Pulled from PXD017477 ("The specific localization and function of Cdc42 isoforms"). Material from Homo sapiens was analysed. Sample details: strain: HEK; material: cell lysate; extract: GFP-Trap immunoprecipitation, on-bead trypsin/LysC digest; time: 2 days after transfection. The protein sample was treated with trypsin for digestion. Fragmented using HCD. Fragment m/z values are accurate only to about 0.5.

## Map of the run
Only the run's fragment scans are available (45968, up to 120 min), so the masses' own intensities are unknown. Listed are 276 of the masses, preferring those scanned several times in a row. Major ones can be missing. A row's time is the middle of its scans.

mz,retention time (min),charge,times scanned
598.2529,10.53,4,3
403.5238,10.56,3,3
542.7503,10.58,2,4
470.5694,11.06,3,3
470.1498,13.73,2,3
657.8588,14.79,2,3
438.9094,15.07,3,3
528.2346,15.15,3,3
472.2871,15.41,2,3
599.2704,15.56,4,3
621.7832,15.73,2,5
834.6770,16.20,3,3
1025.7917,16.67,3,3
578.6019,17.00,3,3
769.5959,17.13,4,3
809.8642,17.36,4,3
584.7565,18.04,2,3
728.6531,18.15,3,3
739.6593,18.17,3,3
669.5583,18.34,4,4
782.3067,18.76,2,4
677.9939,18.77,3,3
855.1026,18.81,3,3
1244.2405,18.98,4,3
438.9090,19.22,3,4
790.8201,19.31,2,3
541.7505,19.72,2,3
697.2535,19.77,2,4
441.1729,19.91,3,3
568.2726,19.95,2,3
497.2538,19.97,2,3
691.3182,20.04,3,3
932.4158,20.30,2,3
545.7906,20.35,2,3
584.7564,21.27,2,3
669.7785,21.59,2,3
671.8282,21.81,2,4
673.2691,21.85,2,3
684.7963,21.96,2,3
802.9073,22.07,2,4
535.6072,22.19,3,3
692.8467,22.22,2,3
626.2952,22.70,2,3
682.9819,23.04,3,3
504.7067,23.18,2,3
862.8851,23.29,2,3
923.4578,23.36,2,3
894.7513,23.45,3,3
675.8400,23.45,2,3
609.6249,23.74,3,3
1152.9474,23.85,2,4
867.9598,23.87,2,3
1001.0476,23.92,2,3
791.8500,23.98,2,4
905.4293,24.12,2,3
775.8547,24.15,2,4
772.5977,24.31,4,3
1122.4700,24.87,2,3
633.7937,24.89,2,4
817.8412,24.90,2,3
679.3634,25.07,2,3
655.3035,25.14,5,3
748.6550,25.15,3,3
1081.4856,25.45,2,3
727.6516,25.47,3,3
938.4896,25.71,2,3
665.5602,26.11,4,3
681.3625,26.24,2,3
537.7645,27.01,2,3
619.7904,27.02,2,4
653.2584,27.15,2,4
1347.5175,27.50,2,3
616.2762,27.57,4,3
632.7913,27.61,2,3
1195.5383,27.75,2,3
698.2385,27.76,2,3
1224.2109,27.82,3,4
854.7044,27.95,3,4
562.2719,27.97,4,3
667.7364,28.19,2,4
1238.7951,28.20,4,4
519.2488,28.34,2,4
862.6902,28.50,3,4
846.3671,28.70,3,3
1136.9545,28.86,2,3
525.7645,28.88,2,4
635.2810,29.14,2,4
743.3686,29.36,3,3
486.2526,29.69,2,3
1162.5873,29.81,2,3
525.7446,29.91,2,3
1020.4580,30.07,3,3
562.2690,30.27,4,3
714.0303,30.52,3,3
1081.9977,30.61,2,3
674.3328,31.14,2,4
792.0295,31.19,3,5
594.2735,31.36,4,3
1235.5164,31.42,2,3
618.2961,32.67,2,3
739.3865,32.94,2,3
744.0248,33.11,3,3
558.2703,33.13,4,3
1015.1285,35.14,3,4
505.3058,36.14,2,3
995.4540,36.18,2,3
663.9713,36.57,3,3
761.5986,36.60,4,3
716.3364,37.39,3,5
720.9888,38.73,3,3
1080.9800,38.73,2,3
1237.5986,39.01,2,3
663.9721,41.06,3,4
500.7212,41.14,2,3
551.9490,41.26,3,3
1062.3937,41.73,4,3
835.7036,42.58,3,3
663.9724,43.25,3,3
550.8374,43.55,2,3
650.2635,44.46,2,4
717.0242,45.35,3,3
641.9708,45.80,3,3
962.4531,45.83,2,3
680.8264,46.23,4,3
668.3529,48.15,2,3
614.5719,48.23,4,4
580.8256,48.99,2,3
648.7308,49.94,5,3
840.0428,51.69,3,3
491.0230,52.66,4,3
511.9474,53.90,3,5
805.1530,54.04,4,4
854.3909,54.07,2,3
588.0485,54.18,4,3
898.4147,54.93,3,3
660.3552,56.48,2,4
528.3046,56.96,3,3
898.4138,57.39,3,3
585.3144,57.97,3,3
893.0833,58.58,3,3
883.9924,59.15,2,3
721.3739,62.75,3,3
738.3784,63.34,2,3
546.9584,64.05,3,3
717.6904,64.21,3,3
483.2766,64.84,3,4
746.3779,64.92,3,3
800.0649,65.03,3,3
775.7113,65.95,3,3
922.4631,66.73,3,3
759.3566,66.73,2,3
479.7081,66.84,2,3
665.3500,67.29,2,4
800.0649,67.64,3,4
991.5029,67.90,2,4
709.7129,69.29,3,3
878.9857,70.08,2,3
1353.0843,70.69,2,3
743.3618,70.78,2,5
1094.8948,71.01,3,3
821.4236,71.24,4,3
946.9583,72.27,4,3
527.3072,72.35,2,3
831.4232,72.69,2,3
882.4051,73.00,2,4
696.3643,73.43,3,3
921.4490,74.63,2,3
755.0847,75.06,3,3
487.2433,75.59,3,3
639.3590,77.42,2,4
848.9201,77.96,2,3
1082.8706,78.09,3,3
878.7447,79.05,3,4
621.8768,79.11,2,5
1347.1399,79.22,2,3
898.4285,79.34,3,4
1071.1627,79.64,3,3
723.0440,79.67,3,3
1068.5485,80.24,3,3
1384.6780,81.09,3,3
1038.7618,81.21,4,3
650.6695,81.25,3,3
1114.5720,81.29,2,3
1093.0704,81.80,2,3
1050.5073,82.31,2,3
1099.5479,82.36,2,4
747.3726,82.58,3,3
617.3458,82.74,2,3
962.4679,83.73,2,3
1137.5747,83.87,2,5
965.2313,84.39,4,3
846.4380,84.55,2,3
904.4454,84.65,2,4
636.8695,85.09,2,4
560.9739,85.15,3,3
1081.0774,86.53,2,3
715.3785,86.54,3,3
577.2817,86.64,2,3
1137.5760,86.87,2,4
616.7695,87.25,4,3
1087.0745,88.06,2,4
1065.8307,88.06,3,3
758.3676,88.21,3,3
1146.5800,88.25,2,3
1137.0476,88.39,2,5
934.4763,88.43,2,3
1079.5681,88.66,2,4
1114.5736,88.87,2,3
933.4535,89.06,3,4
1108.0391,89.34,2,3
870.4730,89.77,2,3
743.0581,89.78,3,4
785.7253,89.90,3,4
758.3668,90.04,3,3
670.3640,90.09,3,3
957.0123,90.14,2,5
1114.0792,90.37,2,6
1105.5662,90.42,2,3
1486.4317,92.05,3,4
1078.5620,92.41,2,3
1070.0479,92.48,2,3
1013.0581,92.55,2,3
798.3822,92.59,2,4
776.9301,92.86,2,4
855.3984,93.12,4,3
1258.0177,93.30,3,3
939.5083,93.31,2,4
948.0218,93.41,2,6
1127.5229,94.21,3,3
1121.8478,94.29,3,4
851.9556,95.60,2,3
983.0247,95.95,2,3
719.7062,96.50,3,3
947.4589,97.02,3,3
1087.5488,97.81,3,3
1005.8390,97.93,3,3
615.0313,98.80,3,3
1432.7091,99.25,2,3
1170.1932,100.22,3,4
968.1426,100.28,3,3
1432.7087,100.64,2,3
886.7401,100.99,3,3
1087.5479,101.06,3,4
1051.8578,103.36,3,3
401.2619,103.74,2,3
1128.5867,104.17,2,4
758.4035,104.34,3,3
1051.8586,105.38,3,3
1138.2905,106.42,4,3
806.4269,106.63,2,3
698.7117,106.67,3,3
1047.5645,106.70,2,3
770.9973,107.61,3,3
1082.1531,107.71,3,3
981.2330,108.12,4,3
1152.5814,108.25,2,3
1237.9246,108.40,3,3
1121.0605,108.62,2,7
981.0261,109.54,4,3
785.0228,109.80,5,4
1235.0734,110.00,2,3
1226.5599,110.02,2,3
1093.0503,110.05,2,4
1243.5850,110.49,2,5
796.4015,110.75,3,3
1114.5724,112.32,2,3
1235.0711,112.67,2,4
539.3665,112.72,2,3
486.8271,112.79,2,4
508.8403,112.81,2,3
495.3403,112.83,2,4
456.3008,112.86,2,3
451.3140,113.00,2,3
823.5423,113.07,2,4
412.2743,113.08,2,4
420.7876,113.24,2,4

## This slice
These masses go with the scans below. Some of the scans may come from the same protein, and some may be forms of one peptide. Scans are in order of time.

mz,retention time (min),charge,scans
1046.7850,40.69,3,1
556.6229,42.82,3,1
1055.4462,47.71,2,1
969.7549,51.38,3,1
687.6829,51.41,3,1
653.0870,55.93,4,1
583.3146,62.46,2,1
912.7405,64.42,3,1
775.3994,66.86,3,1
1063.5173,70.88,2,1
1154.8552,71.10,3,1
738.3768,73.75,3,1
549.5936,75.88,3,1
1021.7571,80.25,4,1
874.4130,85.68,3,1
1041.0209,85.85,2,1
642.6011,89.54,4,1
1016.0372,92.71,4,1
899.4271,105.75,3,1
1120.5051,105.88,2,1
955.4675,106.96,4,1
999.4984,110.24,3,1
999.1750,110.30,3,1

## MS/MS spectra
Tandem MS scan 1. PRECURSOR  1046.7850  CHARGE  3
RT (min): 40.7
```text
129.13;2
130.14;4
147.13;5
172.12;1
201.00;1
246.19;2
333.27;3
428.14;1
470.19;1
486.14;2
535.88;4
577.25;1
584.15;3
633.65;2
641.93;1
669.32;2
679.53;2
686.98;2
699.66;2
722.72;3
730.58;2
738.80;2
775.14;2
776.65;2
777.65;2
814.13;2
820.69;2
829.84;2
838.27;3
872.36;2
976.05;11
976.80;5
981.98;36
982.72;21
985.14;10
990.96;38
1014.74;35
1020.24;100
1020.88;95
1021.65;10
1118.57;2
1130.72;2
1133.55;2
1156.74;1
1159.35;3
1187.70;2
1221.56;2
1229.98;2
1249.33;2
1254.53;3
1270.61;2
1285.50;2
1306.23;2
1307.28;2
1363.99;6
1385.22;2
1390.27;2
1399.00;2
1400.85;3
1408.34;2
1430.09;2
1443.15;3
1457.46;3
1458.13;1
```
Fragment annotation: none made
Best hit: none found

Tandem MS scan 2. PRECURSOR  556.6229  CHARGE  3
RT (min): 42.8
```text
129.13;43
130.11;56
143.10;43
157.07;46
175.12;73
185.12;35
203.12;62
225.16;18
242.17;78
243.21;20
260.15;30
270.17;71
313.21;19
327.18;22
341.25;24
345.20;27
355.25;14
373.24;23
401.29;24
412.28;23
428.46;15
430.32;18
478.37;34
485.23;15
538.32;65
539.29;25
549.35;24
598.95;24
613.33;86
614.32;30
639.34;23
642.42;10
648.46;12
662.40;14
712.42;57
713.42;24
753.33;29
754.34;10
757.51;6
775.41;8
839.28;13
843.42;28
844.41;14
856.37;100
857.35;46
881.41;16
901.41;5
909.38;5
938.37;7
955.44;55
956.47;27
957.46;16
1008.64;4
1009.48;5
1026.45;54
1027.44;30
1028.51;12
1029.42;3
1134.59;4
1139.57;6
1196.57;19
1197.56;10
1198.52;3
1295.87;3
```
Fragment annotation: y1 +R (175.12); y4 +PHE (538.32); y5 +T (639.34); y6 +N (753.33); y7 +C (856.37); y8 +V (955.44); y8(2+) (478.37); y9 +A (1026.45); y10 +L (1139.57); y11 +G (1196.57); y11(2+) (598.95); y12(2+) +V (648.46); b2 +TT (203.12); b3 +G (260.15); b4 +L (373.24); b7 +VGL (642.42); y1-18 (157.07); y7-17 (839.28); y8-17 (938.37); y9-17 (1009.48); b2-18 (185.12); b3-18 (242.17); b4-18 (355.25); a4 (345.20); y4 13C (539.29); y6 13C (754.34); y7 13C (857.35); y8 13C (956.47); y9 13C (1027.44); y11 13C (1197.56)
Best hit: TTGLVGLAVCNTPHER [strong]
From: NADH dehydrogenase [ubiquinone] 1 alpha subcomplex subunit 5 (NDUFA5, Q16718)

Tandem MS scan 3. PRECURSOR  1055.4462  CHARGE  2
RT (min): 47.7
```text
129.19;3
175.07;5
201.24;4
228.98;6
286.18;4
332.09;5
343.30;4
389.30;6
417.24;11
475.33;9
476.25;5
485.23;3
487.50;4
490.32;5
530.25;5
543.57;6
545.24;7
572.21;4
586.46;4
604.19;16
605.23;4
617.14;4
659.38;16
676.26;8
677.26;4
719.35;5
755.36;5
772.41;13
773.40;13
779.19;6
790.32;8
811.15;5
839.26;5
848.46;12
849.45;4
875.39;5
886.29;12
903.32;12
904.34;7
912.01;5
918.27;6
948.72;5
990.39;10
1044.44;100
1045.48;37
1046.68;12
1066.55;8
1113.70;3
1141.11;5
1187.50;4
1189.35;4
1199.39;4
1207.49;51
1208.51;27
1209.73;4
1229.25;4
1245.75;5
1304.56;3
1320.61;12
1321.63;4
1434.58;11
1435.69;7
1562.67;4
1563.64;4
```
Fragment annotation: y1 +R (175.07); y4 +NGE (475.33); y5 +E (604.19); y6 +D (719.35); y7 +E (848.46); y9 +PV (1044.44); y10 +Y (1207.49); y11 +L (1320.61); y12 +N (1434.58); y13 +Q (1562.67); y17(2+) (990.39); b2 +MP (228.98); b3 +C (332.09); b6 +SEQ (676.26); b7 +N (790.32); b8 +L (903.32); b9 +Y (1066.55); y2-18 (286.18); b5-18 (530.25); b6-17 (659.38); b7-18 (772.41); b8-17 (886.29); a2 (201.24); a8 (875.39); y5 13C (605.23); b6 13C (677.26); y7 13C (849.45); b8 13C (904.34); y9 13C (1045.48); y10 13C (1208.51); y11 13C (1321.63); y12 13C (1435.69); y13 13C (1563.64)
Best hit: MPCSEQNLYPVEDENGER [strong]
From: Poly(ADP-ribose) glycohydrolase (PARG, Q86W56)

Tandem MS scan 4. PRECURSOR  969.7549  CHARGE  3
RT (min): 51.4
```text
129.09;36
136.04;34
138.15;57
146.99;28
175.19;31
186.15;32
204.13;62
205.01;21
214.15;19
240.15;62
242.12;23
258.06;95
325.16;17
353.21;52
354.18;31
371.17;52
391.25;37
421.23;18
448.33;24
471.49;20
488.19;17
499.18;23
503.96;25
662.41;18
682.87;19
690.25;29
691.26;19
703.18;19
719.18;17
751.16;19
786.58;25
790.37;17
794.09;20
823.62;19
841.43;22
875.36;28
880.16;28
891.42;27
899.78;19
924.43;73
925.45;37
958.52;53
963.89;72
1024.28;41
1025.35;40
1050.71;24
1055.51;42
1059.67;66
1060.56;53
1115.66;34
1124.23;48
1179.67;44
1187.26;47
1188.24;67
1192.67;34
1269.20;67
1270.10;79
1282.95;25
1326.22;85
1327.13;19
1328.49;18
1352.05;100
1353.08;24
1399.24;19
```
Fragment annotation: y1 +R (175.19); y3 +SE (391.25); y6 +PSD (690.25); y8 +PH (924.43); y9 +M (1055.51); y13(2+) (794.09); y16(2+) +EEA (958.52); y17(2+) +M (1024.28); y18(2+) +A (1059.67); y21(2+) +YQQ (1269.20); b2 +EQ (258.06); b3 +L (371.17); b5 +YQ (662.41); b6 +Q (790.37); y4-18 (488.19); b2-18 (240.15); b3-18 (353.21); y10 or b20-18(2+) (1192.67); prec-18(3+) (963.89); immonium Y (136.04); y8 13C (925.45)
Best hit: EQLYQQAMEEAAWHHMPHPSDSER [very strong]
From: CCR4-NOT transcription complex subunit 3 (CNOT3, O75175)

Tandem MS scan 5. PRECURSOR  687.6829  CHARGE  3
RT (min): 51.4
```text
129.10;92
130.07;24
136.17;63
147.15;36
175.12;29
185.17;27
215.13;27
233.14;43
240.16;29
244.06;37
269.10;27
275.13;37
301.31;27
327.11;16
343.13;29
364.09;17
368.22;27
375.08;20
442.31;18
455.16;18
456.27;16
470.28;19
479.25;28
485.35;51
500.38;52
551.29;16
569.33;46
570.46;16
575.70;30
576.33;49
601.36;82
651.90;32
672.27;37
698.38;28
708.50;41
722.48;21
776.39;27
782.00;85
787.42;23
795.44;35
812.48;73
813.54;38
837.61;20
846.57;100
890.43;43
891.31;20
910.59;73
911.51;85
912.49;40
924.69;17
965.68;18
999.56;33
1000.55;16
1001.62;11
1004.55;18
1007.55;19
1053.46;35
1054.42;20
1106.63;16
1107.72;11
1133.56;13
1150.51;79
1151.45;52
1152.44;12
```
Fragment annotation: y1 +Q (147.15); y2 +K (275.13); y5 +PTQ (601.36); y5(2+) (301.31); y6 +A (672.27); y7 +D (787.42); y8 +C (890.43); y9 +Y (1053.46); y10 +P (1150.51); y10(2+) (575.70); b2 +KD (244.06); b4 +LL (470.28); b5 +V (569.33); b6 +E (698.38); b7 +N (812.48); b8 +V (911.51); y1-18 (129.10); b5-18 (551.29); b7-17 (795.44); a4 (442.31); immonium Y (136.17); b5 13C (570.46); b7 13C (813.54); y8 13C (891.31); b8 13C (912.49); y9 13C (1054.42); y10 13C (1151.45)
Best hit: KDLLVENVPYCDAPTQKQ [strong]
From: Complex III assembly factor LYRM7 (LYRM7, Q5U5X0)

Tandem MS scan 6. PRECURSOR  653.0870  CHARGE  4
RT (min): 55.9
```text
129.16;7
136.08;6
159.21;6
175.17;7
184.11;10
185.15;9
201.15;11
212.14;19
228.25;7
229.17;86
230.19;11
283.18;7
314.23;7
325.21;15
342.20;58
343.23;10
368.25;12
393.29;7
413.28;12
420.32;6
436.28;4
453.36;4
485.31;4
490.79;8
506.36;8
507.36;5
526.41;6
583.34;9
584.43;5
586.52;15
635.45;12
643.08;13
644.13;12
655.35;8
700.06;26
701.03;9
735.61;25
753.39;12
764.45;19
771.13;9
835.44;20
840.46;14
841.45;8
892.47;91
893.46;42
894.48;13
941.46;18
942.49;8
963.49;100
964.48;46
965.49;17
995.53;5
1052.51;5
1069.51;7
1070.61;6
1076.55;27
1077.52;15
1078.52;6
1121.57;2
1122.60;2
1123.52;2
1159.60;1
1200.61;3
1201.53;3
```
Fragment annotation: y4 (420.32); y5 +Y (583.34); y7 +VA (753.39); y8 +S (840.46); y9 +T (941.46); y10 +Q (1069.51); b3(2+) +ERD (201.15); b10(2+) (586.52); b11(2+) +L (643.08); b12(2+) +N (700.06); b13(2+) +A (735.61); b13(3+) (490.79); b14(2+) +A (771.13); y1-18 (129.16); y10-17 (1052.51); y11-18 (1122.60); immonium Y (136.08); y8 13C (841.45); y9 13C (942.49); y10 13C (1070.61); y11-18 13C (1123.52)
Best hit: ERDKVLTAEELNAAQTSVAYGCIK [strong]
From: Arginine--tRNA ligase, cytoplasmic (RARS1, P54136)

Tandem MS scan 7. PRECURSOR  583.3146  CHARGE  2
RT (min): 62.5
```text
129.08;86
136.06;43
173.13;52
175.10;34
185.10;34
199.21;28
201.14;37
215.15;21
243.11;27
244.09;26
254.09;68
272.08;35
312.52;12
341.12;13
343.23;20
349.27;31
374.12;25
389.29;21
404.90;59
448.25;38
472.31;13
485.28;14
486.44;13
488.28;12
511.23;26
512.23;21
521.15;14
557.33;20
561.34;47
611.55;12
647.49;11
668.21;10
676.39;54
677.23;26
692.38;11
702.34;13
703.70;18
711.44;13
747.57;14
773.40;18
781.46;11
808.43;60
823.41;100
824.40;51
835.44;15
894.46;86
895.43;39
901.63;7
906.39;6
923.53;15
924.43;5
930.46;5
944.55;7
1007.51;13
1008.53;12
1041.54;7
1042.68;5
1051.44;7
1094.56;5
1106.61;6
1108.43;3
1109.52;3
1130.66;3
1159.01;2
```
Fragment annotation: y1 +R (175.10); y3 +SS (349.27); y4 +V (448.25); y5 +L (561.34); y6 +D (676.39); y7 +F (823.41); y8 +A (894.46); y9 +L (1007.51); y10 +S (1094.56); b3 +ASL (272.08); b4 +A (343.23); b3-18 (254.09); b5-18 (472.31); y6 13C (677.23); y7 13C (824.40); y8 13C (895.43)
Best hit: ASLAFDLVSSR [very strong]
From: Transmembrane anterior posterior transformation protein 1 homolog (TAPT1, Q6NXT6)

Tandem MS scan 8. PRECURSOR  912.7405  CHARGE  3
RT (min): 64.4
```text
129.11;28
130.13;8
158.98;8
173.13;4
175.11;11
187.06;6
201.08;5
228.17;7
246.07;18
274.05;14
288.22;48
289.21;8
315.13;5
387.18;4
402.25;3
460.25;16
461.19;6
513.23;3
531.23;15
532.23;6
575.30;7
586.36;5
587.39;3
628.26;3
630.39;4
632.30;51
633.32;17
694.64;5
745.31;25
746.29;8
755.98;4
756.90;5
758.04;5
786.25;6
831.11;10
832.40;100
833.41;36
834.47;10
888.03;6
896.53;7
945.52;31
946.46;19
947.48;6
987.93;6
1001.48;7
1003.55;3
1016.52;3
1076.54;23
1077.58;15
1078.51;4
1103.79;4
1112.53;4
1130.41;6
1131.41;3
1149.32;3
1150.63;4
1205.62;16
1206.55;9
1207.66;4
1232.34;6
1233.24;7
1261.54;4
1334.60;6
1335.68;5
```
Fragment annotation: y1 +R (175.11); y2 +I (288.22); y4 +GD (460.25); y5 +D (575.30); y6 +G (632.30); y7 +L (745.31); y8 +S (832.40); y9 +I (945.52); y18(2+) (1003.55); b2 +SW (274.05); b3 +K (402.25); b4 +E (531.23); b5 +P (628.26); b15(2+) (896.53); b4-18 (513.23); a2 (246.07); immonium W (158.98); y4 13C (461.19); b4 13C (532.23); y6 13C (633.32); y7 13C (746.29); y8 13C (833.41); y9 13C (946.46)
Best hit: SWKEPCQVQSCQE[-18.0106]EM[+15.9949]ISLGDGDIR [very weak]; or SWKEPCQVQS[-18.0106]CQEEM[+15.9949]ISLGDGDIR [very weak]; or SWKEPCQVQSCQEE[-18.0106]M[+15.9949]ISLGDGDIR [very weak]
The peaks do not settle the modification site.
From: Condensin complex subunit 2 (NCAPH, Q15003), if the peptide is right

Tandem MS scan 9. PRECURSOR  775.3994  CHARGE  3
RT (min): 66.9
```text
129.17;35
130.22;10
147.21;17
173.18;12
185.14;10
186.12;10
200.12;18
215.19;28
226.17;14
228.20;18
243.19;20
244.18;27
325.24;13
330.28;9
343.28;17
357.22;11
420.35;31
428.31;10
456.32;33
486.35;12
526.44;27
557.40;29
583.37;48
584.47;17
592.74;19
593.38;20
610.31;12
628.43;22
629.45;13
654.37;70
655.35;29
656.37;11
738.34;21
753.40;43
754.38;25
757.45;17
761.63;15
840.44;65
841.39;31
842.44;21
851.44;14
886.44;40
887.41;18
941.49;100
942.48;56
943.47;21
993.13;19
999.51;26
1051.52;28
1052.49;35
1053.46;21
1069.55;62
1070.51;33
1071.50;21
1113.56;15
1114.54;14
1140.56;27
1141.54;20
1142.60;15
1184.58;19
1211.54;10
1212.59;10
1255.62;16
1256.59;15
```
Against scan 6, the neutral mass is about 285.14 Da lighter. Recurring here: scan 6's y4, y5, y7, y8, y9 and y10. Moved by the same mass, divided by the ion's charge: scan 6's b13(2+) to 592.74 (b11(2+) here).
Fragment annotation: y1 +K (147.21); y4 +GCI (420.35); y5 +Y (583.37); y6 +A (654.37); y7 +V (753.40); y8 +S (840.44); y9 +T (941.49); y10 +Q (1069.55); y11 +A (1140.56); y12 +A (1211.54); b2 +DK (244.18); b3 +V (343.28); b4 +L (456.32); b5 +T (557.40); b6 +A (628.43); b7 +E (757.45); b8 +E (886.44); b9 +L (999.51); b10 +N (1113.56); b11 +A (1184.58); b11(2+) (592.74); b12 +A (1255.62); y1-18 (129.17); y2-17 (243.19); y10-18 (1051.52); y10-17 (1052.49); b2-18 (226.17); b3-18 (325.24); b6-18 (610.31); a4 (428.31); y5 13C (584.47); y6 13C (655.35); y7 13C (754.38); y8 13C (841.39); b8 13C (887.41); y9 13C (942.48); y10-17 13C (1053.46); y10 13C (1070.51); b10 13C (1114.54); y11 13C (1141.54); b12 13C (1256.59)
Best hit: DKVLTAEELNAAQTSVAYGCIK [strong]
From: Arginine--tRNA ligase, cytoplasmic (RARS1, P54136)

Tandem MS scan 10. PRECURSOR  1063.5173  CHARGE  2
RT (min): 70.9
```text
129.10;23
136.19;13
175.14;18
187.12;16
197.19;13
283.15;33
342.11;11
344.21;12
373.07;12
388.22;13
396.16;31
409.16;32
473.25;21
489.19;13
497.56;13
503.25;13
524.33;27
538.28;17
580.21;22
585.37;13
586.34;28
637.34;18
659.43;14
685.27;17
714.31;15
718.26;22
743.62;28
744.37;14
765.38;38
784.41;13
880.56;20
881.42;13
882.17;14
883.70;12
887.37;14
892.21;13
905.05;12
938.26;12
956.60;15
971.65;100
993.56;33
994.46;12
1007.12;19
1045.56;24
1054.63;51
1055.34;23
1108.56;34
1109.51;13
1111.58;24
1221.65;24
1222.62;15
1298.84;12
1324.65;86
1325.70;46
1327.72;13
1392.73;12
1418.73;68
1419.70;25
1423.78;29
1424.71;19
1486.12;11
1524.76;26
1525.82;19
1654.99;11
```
Fragment annotation: y1 +R (175.14); y3 +AY (409.16); y4 +E (538.28); y5 +V (637.34); y6 +K (765.38); y7 +D (880.56); y8 +L (993.56); y9 +D (1108.56); y10 +L (1221.65); y11 +C (1324.65); y12 +V (1423.78); y13 +T (1524.76); y15(2+) +EE (892.21); y16(2+) +E (956.60); y17(2+) +T (1007.12); b3 +LTE (344.21); b4 +E (473.25); b2-18 (197.19); b6-18 (685.27); b7-18 (784.41); b8-18 (887.37); a2 (187.12); prec-18(2+) (1054.63); immonium Y (136.19); y7 13C (881.42); y8 13C (994.46); y9 13C (1109.51); y10 13C (1222.62); y11 13C (1325.70); y12 13C (1424.71); y13 13C (1525.82)
Best hit: LTEEETVCLDLDKVEAYR [strong]
From: Desmoplakin (DSP, P15924)

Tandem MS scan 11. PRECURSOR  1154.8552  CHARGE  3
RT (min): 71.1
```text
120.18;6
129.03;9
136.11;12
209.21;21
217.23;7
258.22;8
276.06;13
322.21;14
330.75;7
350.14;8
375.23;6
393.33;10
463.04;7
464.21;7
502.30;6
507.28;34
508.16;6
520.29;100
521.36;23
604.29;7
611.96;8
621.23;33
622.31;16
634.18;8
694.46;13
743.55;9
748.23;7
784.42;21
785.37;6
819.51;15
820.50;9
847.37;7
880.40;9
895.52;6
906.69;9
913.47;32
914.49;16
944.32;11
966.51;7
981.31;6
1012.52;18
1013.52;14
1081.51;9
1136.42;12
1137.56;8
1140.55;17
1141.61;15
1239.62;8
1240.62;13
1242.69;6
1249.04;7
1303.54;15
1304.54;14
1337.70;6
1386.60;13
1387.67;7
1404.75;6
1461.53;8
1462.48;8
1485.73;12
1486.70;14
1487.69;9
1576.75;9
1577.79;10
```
Fragment annotation: y2 +EK (276.06); y4 +PF (520.29); y5 +T (621.23); y6 +Y (784.42); y7 +E (913.47); y8 +V (1012.52); y9 +Q (1140.55); y10 +Y (1303.54); y11 +T (1404.75); y13 +DG (1576.75); b2 +AH (209.21); b3 +I (322.21); b4 +A (393.33); b5 +N (507.28); b9 (819.51); b12 +STE (1136.42); b13 +C (1239.62); b15 +FV (1485.73); b15(2+) (743.55); b19(2+) (944.32); y1-18 (129.03); y2-18 (258.22); y4-18 (502.30); y7-18 (895.52); b4-18 (375.23); b14 or y25(2+) (1386.60); immonium F (120.18); immonium Y (136.11); b5 13C (508.16); y4 13C (521.36); y5 13C (622.31); y6 13C (785.37); b9 13C (820.50); y7 13C (914.49); y8 13C (1013.52); b12 13C (1137.56); y9 13C (1141.61); y10 13C (1304.54); b15 13C (1486.70); y13 13C (1577.79)
Best hit: AHIANPSGASTECFVTDNADGTYQVEYTPFEK [strong]
From: Filamin-B (FLNB, O75369)

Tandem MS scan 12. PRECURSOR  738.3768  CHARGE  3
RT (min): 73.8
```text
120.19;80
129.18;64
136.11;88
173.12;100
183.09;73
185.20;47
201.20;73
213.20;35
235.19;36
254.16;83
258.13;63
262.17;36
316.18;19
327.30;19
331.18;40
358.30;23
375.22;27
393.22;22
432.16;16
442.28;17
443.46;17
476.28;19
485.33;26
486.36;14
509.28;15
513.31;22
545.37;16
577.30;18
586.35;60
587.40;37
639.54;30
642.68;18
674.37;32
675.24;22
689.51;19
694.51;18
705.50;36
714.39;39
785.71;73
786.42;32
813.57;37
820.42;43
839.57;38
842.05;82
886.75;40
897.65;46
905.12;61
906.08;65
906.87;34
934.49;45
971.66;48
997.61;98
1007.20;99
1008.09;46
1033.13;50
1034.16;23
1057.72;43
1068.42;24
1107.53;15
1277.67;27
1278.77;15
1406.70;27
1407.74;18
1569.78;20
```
Fragment annotation: y2 +DK (262.17); y3 +L (375.22); y4 +T (476.28); y5 +T (577.30); y6 +K (705.50); y7 +D (820.42); y11 (1277.67); y11(2+) (639.54); y12 +E (1406.70); y13 +Y (1569.78); y13(2+) (785.71); y14(2+) +L (842.05); y15(2+) +Q (906.08); y16(2+) +M (971.66); y17(2+) +A (1007.20); y18(2+) +T (1057.72); b2 +VT (201.20); y1-18 (129.18); y3-17 (358.30); b2-18 (183.09); b3-18 (254.16); b5-18 (513.31); a2 (173.12); immonium Y (136.11); y11 13C (1278.77); y12 13C (1407.74)
Best hit: VTAMQLYECQLIDKTTLDK [strong]
From: Desmoplakin (DSP, P15924)

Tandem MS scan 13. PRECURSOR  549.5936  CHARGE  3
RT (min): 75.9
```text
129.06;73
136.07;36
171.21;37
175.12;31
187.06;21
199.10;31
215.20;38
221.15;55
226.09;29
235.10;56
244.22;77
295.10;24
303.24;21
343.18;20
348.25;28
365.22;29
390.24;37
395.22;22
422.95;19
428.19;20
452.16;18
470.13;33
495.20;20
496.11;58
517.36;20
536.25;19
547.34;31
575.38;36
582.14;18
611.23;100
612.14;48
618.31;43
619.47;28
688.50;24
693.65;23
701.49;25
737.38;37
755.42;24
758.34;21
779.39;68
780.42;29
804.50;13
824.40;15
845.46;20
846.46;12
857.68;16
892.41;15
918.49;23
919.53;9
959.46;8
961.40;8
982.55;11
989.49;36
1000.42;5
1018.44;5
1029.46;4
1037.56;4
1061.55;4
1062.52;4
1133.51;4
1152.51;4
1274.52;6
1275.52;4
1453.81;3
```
Fragment annotation: y1 +R (175.12); y3 +SC (365.22); y4 +M (496.11); y5 +D (611.23); y6 +F (758.34); y7 +S (845.46); y7(2+) (422.95); y8 +N (959.46); b4 (428.19); b5 +F (575.38); b6 +L (688.50); y3-17 (348.25); b3-18 (295.10); b9-18 (1018.44); b10-18 (1133.51); y5 13C (612.14); y7 13C (846.46)
Best hit: KIADFLNSFDMSCR [strong]
From: Protein BRICK1 (BRK1, Q8WUW1)

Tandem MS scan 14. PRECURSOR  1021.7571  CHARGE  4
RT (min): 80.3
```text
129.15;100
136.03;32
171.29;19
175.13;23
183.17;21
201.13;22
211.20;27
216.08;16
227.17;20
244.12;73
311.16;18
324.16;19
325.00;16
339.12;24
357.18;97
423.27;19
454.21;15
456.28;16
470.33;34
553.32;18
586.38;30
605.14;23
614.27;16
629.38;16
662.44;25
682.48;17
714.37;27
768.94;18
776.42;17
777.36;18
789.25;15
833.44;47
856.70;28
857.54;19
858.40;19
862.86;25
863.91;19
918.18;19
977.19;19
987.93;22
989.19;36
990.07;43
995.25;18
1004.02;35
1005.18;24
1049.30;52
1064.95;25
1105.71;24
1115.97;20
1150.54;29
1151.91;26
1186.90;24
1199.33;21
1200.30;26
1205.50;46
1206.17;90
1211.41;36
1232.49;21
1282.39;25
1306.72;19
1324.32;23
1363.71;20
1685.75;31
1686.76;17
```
Fragment annotation: y1 +R (175.13); y4 +LKH (553.32); y5 +E (682.48); y10(2+) (614.27); y18(2+) (1049.30); y20(2+) +TT (1150.54); y28(3+) (1064.95); b2 +EN (244.12); b3 +I (357.18); b4 +I (470.33); b22(2+) (1186.90); y3-17 (423.27); b2-17 (227.17); b3-18 (339.12); b6-18 (662.44); b7-17 (776.42); b25-18(2+) (1363.71); a2 (216.08)
Best hit: ENIIPLLVTSN[+0.9840]SDQFLTTPDGDEKDITQDNSELKHR [very weak]; or ENIIPLLVTSNSDQ[+0.9840]FLTTPDGDEKDITQDNSELKHR [very weak]; or ENIIPLLVTSNSDQFLTTPDGDEKDITQDN[+0.9840]SELKHR [very weak]; or ENIIPLLVTSNSDQFLTTPDGDEKDITQDNSELKHR picked at isotope +1 [very weak]
From: Transmembrane anterior posterior transformation protein 1 homolog (TAPT1, Q6NXT6), if the peptide is right

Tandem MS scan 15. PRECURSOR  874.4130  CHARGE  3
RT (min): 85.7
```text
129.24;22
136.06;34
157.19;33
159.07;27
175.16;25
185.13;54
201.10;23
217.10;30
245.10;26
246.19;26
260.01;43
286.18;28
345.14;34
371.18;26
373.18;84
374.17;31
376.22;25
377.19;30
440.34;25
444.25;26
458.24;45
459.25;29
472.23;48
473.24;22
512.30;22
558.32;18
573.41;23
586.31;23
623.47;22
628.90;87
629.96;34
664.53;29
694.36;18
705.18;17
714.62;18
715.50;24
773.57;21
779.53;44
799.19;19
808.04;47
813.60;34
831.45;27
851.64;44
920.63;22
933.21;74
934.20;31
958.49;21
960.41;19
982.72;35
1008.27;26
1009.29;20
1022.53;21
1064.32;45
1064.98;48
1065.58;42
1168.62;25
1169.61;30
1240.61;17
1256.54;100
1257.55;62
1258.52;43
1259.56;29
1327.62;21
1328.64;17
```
Fragment annotation: y1 +R (175.16); y3 +CV (377.19); y5 +MD (623.47); y6 +A (694.36); y8 +EH (960.41); y11 +PQA (1256.54); y11(2+) (628.90); y12 +A (1327.62); y12(2+) (664.53); y14(2+) +WT (808.04); y15(2+) +S (851.64); y16(2+) +Y (933.21); y17(2+) +V (982.72); y20(2+) +PFQ (1168.62); y20(3+) (779.53); b2 +IA (185.13); b3 +T (286.18); b8 (920.63); b19(2+) (1065.58); b5-18 (512.30); a2 or y1-18 (157.19); y7 or b15(2+) (831.45); immonium Y (136.06); immonium W (159.07); y11 13C (1257.55); y12 13C (1328.64)
Best hit: IATPFQVYSWTAPQAEHAMDCVR [strong]
From: Clustered mitochondria protein homolog (CLUH, O75153)

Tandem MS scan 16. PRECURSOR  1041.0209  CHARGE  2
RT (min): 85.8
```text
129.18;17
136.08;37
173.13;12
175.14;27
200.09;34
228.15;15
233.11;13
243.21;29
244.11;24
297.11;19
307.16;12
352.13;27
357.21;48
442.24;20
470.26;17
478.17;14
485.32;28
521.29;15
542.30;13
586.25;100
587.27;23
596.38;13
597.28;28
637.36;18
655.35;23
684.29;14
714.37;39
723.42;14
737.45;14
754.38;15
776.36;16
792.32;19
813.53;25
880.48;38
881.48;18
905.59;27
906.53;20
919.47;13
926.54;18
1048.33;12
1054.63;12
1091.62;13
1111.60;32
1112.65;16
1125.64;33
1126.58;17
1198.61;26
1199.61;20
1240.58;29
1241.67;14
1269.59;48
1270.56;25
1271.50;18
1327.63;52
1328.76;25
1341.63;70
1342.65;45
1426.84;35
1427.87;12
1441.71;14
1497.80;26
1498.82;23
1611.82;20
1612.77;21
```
Fragment annotation: y1 +R (175.14); y4 +CTV (478.17); y7 +NSL (792.32); y8 +L (905.59); y10 +GY (1125.64); y11 +D (1240.58); y12 +T (1341.63); y14 +GV (1497.80); y15 +N (1611.82); b2 +LE (243.21); b3 +N (357.21); b4 +I (470.26); b7-17 (723.42); a4 (442.24); a8 (813.53); immonium Y (136.08); y8 13C (906.53); y10 13C (1126.58); y11 13C (1241.67); y12 13C (1342.65); y14 13C (1498.82); y15 13C (1612.77)
Best hit: LENINGVTDGYLNSLCTVR [strong]
From: Desmoplakin (DSP, P15924)

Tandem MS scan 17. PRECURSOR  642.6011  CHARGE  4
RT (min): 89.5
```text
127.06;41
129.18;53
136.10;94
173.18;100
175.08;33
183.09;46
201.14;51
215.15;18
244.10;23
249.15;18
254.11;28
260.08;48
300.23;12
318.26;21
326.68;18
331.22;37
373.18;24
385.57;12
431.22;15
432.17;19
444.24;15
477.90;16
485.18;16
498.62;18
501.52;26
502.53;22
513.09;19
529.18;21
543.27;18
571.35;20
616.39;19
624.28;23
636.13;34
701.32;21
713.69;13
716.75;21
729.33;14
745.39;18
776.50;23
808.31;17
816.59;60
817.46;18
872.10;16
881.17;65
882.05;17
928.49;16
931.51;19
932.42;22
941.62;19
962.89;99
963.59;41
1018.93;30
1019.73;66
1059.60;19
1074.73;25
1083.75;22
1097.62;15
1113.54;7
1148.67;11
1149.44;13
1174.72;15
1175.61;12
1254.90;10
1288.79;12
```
Against scan 12, the neutral mass is about 354.27 Da heavier. Shared peaks include scan 12's b2. Shifted by that mass: that scan's y2 to 616.39 (y5 here), y3 to 729.33 (y6 here), y5 to 931.51 (y8 here), y6 to 1059.60 (y9 here), y7 to 1174.72 (y10 here).
Fragment annotation: y2 +LK (260.08); y3 +L (373.18); y4 +K (501.52); y5 +D (616.39); y6 +L (729.33); y8 +TT (931.51); y9 +K (1059.60); y10 +D (1174.72); y12(2+) +LI (701.32); y14(2+) +CQ (816.59); y15(2+) +E (881.17); y16(2+) +Y (962.89); y17(2+) +L (1018.93); y19(2+) +MQ (1148.67); b2 +VT (201.14); y1-18 (129.18); y15-18(2+) (872.10); b2-18 (183.09); b3-18 (254.11); b10-18 (1149.44); a2 (173.18); a3 (244.10); immonium Y (136.10); y10 13C (1175.61)
Best hit: VTAMQLYECQLIDKTTLDKLLK [strong]
From: Desmoplakin (DSP, P15924)

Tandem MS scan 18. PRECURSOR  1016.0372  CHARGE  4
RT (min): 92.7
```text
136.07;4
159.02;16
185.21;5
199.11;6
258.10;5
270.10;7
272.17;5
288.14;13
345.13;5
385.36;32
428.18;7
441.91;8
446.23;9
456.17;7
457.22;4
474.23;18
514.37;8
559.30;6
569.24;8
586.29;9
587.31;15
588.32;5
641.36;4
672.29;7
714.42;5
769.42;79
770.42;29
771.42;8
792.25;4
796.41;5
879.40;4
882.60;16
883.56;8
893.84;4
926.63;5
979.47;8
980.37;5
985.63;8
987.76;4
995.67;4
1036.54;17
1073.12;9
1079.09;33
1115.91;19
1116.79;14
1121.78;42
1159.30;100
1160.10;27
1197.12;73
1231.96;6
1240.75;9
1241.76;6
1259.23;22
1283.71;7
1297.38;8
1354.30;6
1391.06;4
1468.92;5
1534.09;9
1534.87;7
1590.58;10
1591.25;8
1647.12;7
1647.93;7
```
Fragment annotation: y4 (514.37); y7 +PSA (769.42); y7(2+) (385.36); y8 +L (882.60); y8(2+) (441.91); y9 +L (995.67); y31(3+) (1159.30); b3 +ESA (288.14); b4 +W (474.23); b5 +I (587.31); b27(2+) (1534.09); b28(2+) +L (1590.58); b29(2+) +L (1647.12); b2-18 (199.11); b3-18 (270.10); b4-18 (456.17); b5-18 (569.24); b11-18 (1283.71); a4 (446.23); a5 (559.30); immonium W (159.02); b5 13C (588.32); y7 13C (770.42); y8 13C (883.56)
Best hit: ESAWILQQEDTDRPSISSNRPWGLVSLLLPSAPNRK [strong]
From: Poly(A) RNA polymerase, mitochondrial (MTPAP, Q9NVV4)

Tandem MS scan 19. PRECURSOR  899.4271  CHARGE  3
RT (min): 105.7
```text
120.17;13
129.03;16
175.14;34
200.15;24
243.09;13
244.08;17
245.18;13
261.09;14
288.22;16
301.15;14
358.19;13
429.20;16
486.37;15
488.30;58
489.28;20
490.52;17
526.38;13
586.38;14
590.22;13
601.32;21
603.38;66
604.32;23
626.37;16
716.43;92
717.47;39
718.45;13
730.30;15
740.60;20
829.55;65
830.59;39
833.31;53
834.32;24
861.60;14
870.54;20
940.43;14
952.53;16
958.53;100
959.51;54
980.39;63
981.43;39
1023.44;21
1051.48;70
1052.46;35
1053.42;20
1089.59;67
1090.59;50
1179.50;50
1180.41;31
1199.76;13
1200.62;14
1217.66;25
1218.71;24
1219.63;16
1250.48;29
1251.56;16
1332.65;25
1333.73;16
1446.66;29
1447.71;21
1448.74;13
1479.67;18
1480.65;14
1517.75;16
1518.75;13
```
Fragment annotation: y1 +R (175.14); y2 +I (288.22); y4 +SL (488.30); y5 +D (603.38); y6 +L (716.43); y7 +I (829.55); y8 +E (958.53); y9 +M (1089.59); y10 +Q (1217.66); y11 +D (1332.65); y12 +N (1446.66); y13 +A (1517.75); b2 +SR (244.08); b4 +EL (486.37); b5 +D (601.32); b5(2+) (301.15); b6 +E (730.30); b7 +C (833.31); b8 +F (980.39); b9 +A (1051.48); b9(2+) (526.38); b10 +Q (1179.50); b10(2+) (590.22); b11 +A (1250.48); b13 +ND (1479.67); b13(2+) (740.60); y5-17 (586.38); y10-17 (1200.62); a9 (1023.44); immonium F (120.17); y4 13C (489.28); y5 13C (604.32); y6 13C (717.47); y7 13C (830.59); b7 13C (834.32); y8 13C (959.51); b8 13C (981.43); b9 13C (1052.46); y9 13C (1090.59); b10 13C (1180.41); y10 13C (1218.71); b11 13C (1251.56); y11 13C (1333.73); y12 13C (1447.71); b13 13C (1480.65); y13 13C (1518.75)
Best hit: SRELDECFAQANDQMEILDSLIR [strong]
From: Desmoplakin (DSP, P15924)

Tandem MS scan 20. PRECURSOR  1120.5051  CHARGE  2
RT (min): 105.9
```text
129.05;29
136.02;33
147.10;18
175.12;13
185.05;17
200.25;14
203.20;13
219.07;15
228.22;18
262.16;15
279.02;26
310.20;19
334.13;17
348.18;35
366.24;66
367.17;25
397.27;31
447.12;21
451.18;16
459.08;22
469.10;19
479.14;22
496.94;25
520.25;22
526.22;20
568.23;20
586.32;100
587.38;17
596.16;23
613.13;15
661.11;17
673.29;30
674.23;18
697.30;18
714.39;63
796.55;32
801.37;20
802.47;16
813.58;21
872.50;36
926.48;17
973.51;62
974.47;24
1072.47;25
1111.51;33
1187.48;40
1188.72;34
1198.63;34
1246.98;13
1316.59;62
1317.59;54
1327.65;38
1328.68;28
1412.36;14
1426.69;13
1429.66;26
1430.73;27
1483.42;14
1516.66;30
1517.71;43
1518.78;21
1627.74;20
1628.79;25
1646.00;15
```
Fragment annotation: y1 +K (147.10); y2 +Y (310.20); y3 +S (397.27); y4 +E (526.22); y5 +F (673.29); y6 +Q (801.37); y8 +TA (973.51); y9 +V (1072.47); y10 +D (1187.48); y11 +E (1316.59); y12 +L (1429.66); y13 +S (1516.66); b2 +YD (279.02); b3 +S (366.24); b5 +MV (596.16); y1-18 (129.05); y14-17 (1627.74); b3-18 (348.18); b4-18 (479.14); a4 (469.10); a5 (568.23); y7 or y15(2+) (872.50); prec-18(2+) (1111.51); y8 13C (974.47); y11 13C (1317.59); y12 13C (1430.73)
Best hit: YDSMVQSLEDVTAQFESYK [very strong]
From: Hyaluronan mediated motility receptor (HMMR, O75330)

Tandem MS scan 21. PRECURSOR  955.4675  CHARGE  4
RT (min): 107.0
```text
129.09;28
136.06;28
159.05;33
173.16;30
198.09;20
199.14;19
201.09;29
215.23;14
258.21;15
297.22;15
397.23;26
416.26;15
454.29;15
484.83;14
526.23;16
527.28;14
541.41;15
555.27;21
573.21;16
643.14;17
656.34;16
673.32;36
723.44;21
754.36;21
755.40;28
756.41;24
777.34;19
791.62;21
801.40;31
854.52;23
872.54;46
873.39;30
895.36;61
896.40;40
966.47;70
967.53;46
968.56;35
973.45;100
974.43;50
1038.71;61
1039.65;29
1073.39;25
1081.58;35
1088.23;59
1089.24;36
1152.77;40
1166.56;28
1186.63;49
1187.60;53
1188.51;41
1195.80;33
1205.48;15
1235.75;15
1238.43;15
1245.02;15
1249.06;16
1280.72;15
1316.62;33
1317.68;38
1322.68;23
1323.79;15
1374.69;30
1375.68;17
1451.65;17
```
Compared with scan 20, this peptide measures about 1578.85 Da heavier. The peaks in common include that scan's y3, y4, y5, y6, y8, y10 and y11.
Fragment annotation: y3 +SYK (397.23); y4 +E (526.23); y5 +F (673.32); y6 +Q (801.40); y8 +TA (973.45); y10 +DV (1187.60); y11 +E (1316.62); y21(2+) (1249.06); y33(3+) (1245.02); b5 (454.29); b6 +T (555.27); b8 +QA (754.36); b10(2+) +TL (484.83); b11 +L (1081.58); b11(2+) (541.41); b13 +LQ (1322.68); b14 +E (1451.65); b19(2+) (1038.71); b20(2+) +V (1088.23); b22(2+) +QS (1195.80); y1-18 (129.09); y5-17 (656.34); y7 or y15(2+) (872.54); immonium Y (136.06); y8 13C (974.43); y10 13C (1188.51); b13 13C (1323.79)
Best hit: SSAAHTQATLLLQEKYDSMVQSLEDVTAQFESYK [very strong]
From: Hyaluronan mediated motility receptor (HMMR, O75330)

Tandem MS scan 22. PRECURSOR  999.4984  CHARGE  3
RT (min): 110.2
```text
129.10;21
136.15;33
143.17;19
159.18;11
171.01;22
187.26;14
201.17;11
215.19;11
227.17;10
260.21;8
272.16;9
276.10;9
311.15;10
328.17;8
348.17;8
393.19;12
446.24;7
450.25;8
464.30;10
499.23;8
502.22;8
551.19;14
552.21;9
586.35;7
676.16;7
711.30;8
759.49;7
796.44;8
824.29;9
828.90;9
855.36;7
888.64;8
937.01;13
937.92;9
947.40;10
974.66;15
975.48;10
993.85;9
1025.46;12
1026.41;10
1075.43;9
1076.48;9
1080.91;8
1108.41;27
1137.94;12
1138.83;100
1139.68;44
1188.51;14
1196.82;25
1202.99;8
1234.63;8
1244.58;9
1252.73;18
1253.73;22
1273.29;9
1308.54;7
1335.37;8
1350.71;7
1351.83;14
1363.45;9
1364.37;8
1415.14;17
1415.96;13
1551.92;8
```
Fragment annotation: y2 +EK (276.10); y4 +LI (502.22); y6 +KE (759.49); y9 +AMN[+0.9840] (1076.48); y11 +FQ (1351.83); y11(2+) (676.16); y13 +SL (1551.92); y18(2+) (1025.46); y20(2+) +PE (1138.83); y24(2+) (1363.45); b2 +AV (171.01); b3 +T (272.16); b9 (947.40); y1-18 (129.10); b4-18 (311.15); a2 (143.17); a5 (464.30); prec-18(3+) (993.85); immonium Y (136.15)
Best hit: AVTGYNDPETGNIISLFQAMN[+0.9840]KELIEK [weak]; or AVTGYNDPETGNIISLFQ[+0.9840]AMNKELIEK [very weak]; or AVTGYNDPETGN[+0.9840]IISLFQAMNKELIEK [very weak]
The peaks do not settle the modification site.
From: Desmoplakin (DSP, P15924), if the peptide is right

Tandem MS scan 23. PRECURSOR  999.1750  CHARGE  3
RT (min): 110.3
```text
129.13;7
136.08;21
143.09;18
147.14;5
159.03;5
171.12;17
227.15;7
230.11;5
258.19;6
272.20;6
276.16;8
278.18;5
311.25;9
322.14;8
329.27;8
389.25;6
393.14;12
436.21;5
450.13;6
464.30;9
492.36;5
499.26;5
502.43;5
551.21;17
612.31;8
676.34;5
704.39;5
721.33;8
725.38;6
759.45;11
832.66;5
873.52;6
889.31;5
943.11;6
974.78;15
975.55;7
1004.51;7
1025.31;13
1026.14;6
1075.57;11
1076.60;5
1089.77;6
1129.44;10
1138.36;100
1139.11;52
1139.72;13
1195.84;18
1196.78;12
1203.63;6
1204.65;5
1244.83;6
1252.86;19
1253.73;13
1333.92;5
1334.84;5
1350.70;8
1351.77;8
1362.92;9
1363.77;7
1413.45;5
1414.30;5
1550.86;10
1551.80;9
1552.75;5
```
Fragment annotation: y1 +K (147.14); y2 +E (276.16); y3 +I (389.25); y4 +L (502.43); y6 +KE (759.45); y7 +N (873.52); y8 +M (1004.51); y9 +A (1075.57); y10 +Q (1203.63); y11 +F (1350.70); y13 +SL (1550.86); y14(2+) +I (832.66); y17(2+) +GNI (974.78); y18(2+) +T (1025.31); y19(2+) +E (1089.77); y20(2+) +P (1138.36); y21(2+) +D (1195.84); y22(2+) +N (1252.86); y24(2+) +GY (1362.92); y25(2+) +T (1413.45); b2 +AV (171.12); b3 +T (272.20); b4 +G (329.27); b5 +Y (492.36); b7 +ND (721.33); y1-18 (129.13); y2-18 (258.19); b4-18 (311.25); a2 (143.09); a5 (464.30); immonium Y (136.08); y9 13C (1076.60); y10 13C (1204.65); y11 13C (1351.77); y13 13C (1551.80)
Best hit: AVTGYNDPETGNIISLFQAMNKELIEK [very strong]
From: Desmoplakin (DSP, P15924)

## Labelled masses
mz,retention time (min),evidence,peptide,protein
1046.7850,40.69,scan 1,unknown,-
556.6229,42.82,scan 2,TTGLVGLAVCNTPHER,NDUFA5
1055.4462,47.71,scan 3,MPCSEQNLYPVEDENGER,PARG
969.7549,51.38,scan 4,EQLYQQAMEEAAWHHMPHPSDSER,CNOT3
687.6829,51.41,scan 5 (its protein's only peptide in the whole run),KDLLVENVPYCDAPTQKQ,LYRM7 (rests on one peptide)
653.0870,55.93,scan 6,ERDKVLTAEELNAAQTSVAYGCIK,RARS1
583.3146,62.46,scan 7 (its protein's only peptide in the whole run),ASLAFDLVSSR,TAPT1 (rests on one peptide)
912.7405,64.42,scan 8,SWKEPCQVQSCQE[-18.0106]EM[+15.9949]ISLGDGDIR (only a guess),"NCAPH, if the peptide is right"
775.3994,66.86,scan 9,DKVLTAEELNAAQTSVAYGCIK,RARS1
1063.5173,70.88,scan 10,LTEEETVCLDLDKVEAYR,DSP
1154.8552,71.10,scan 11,AHIANPSGASTECFVTDNADGTYQVEYTPFEK,FLNB
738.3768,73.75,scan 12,VTAMQLYECQLIDKTTLDK,DSP
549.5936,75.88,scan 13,KIADFLNSFDMSCR,BRK1
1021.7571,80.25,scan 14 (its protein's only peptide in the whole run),ENIIPLLVTSN[+0.9840]SDQFLTTPDGDEKDITQDNSELKHR (only a guess),"TAPT1, if the peptide is right (rests on one peptide)"
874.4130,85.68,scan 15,IATPFQVYSWTAPQAEHAMDCVR,CLUH
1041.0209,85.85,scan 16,LENINGVTDGYLNSLCTVR,DSP
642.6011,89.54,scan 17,VTAMQLYECQLIDKTTLDKLLK,DSP
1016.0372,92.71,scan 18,ESAWILQQEDTDRPSISSNRPWGLVSLLLPSAPNRK,MTPAP
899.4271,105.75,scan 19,SRELDECFAQANDQMEILDSLIR,DSP
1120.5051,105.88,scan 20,YDSMVQSLEDVTAQFESYK,HMMR
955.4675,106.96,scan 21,SSAAHTQATLLLQEKYDSMVQSLEDVTAQFESYK,HMMR
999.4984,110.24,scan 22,AVTGYNDPETGNIISLFQAMN[+0.9840]KELIEK (only a guess),"DSP, if the peptide is right"
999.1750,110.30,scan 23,AVTGYNDPETGNIISLFQAMNKELIEK,DSP

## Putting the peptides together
- Scans 6 and 9: 2 peptides of Arginine--tRNA ligase, cytoplasmic (RARS1, P54136). These scans cover residues 481-504 of its 660 residues.
- Scans 10, 12, 16, 17, 19 and 23: 6 peptides of Desmoplakin (DSP, P15924). These scans cover residues 104-126, 753-771, 791-808, 1975-1996 and 2335-2361 of its 2871 residues. Scan 22 may belong here too.
- Scans 20 and 21: 2 peptides of Hyaluronan mediated motility receptor (HMMR, O75330). These scans cover residues 430-463 of its 724 residues.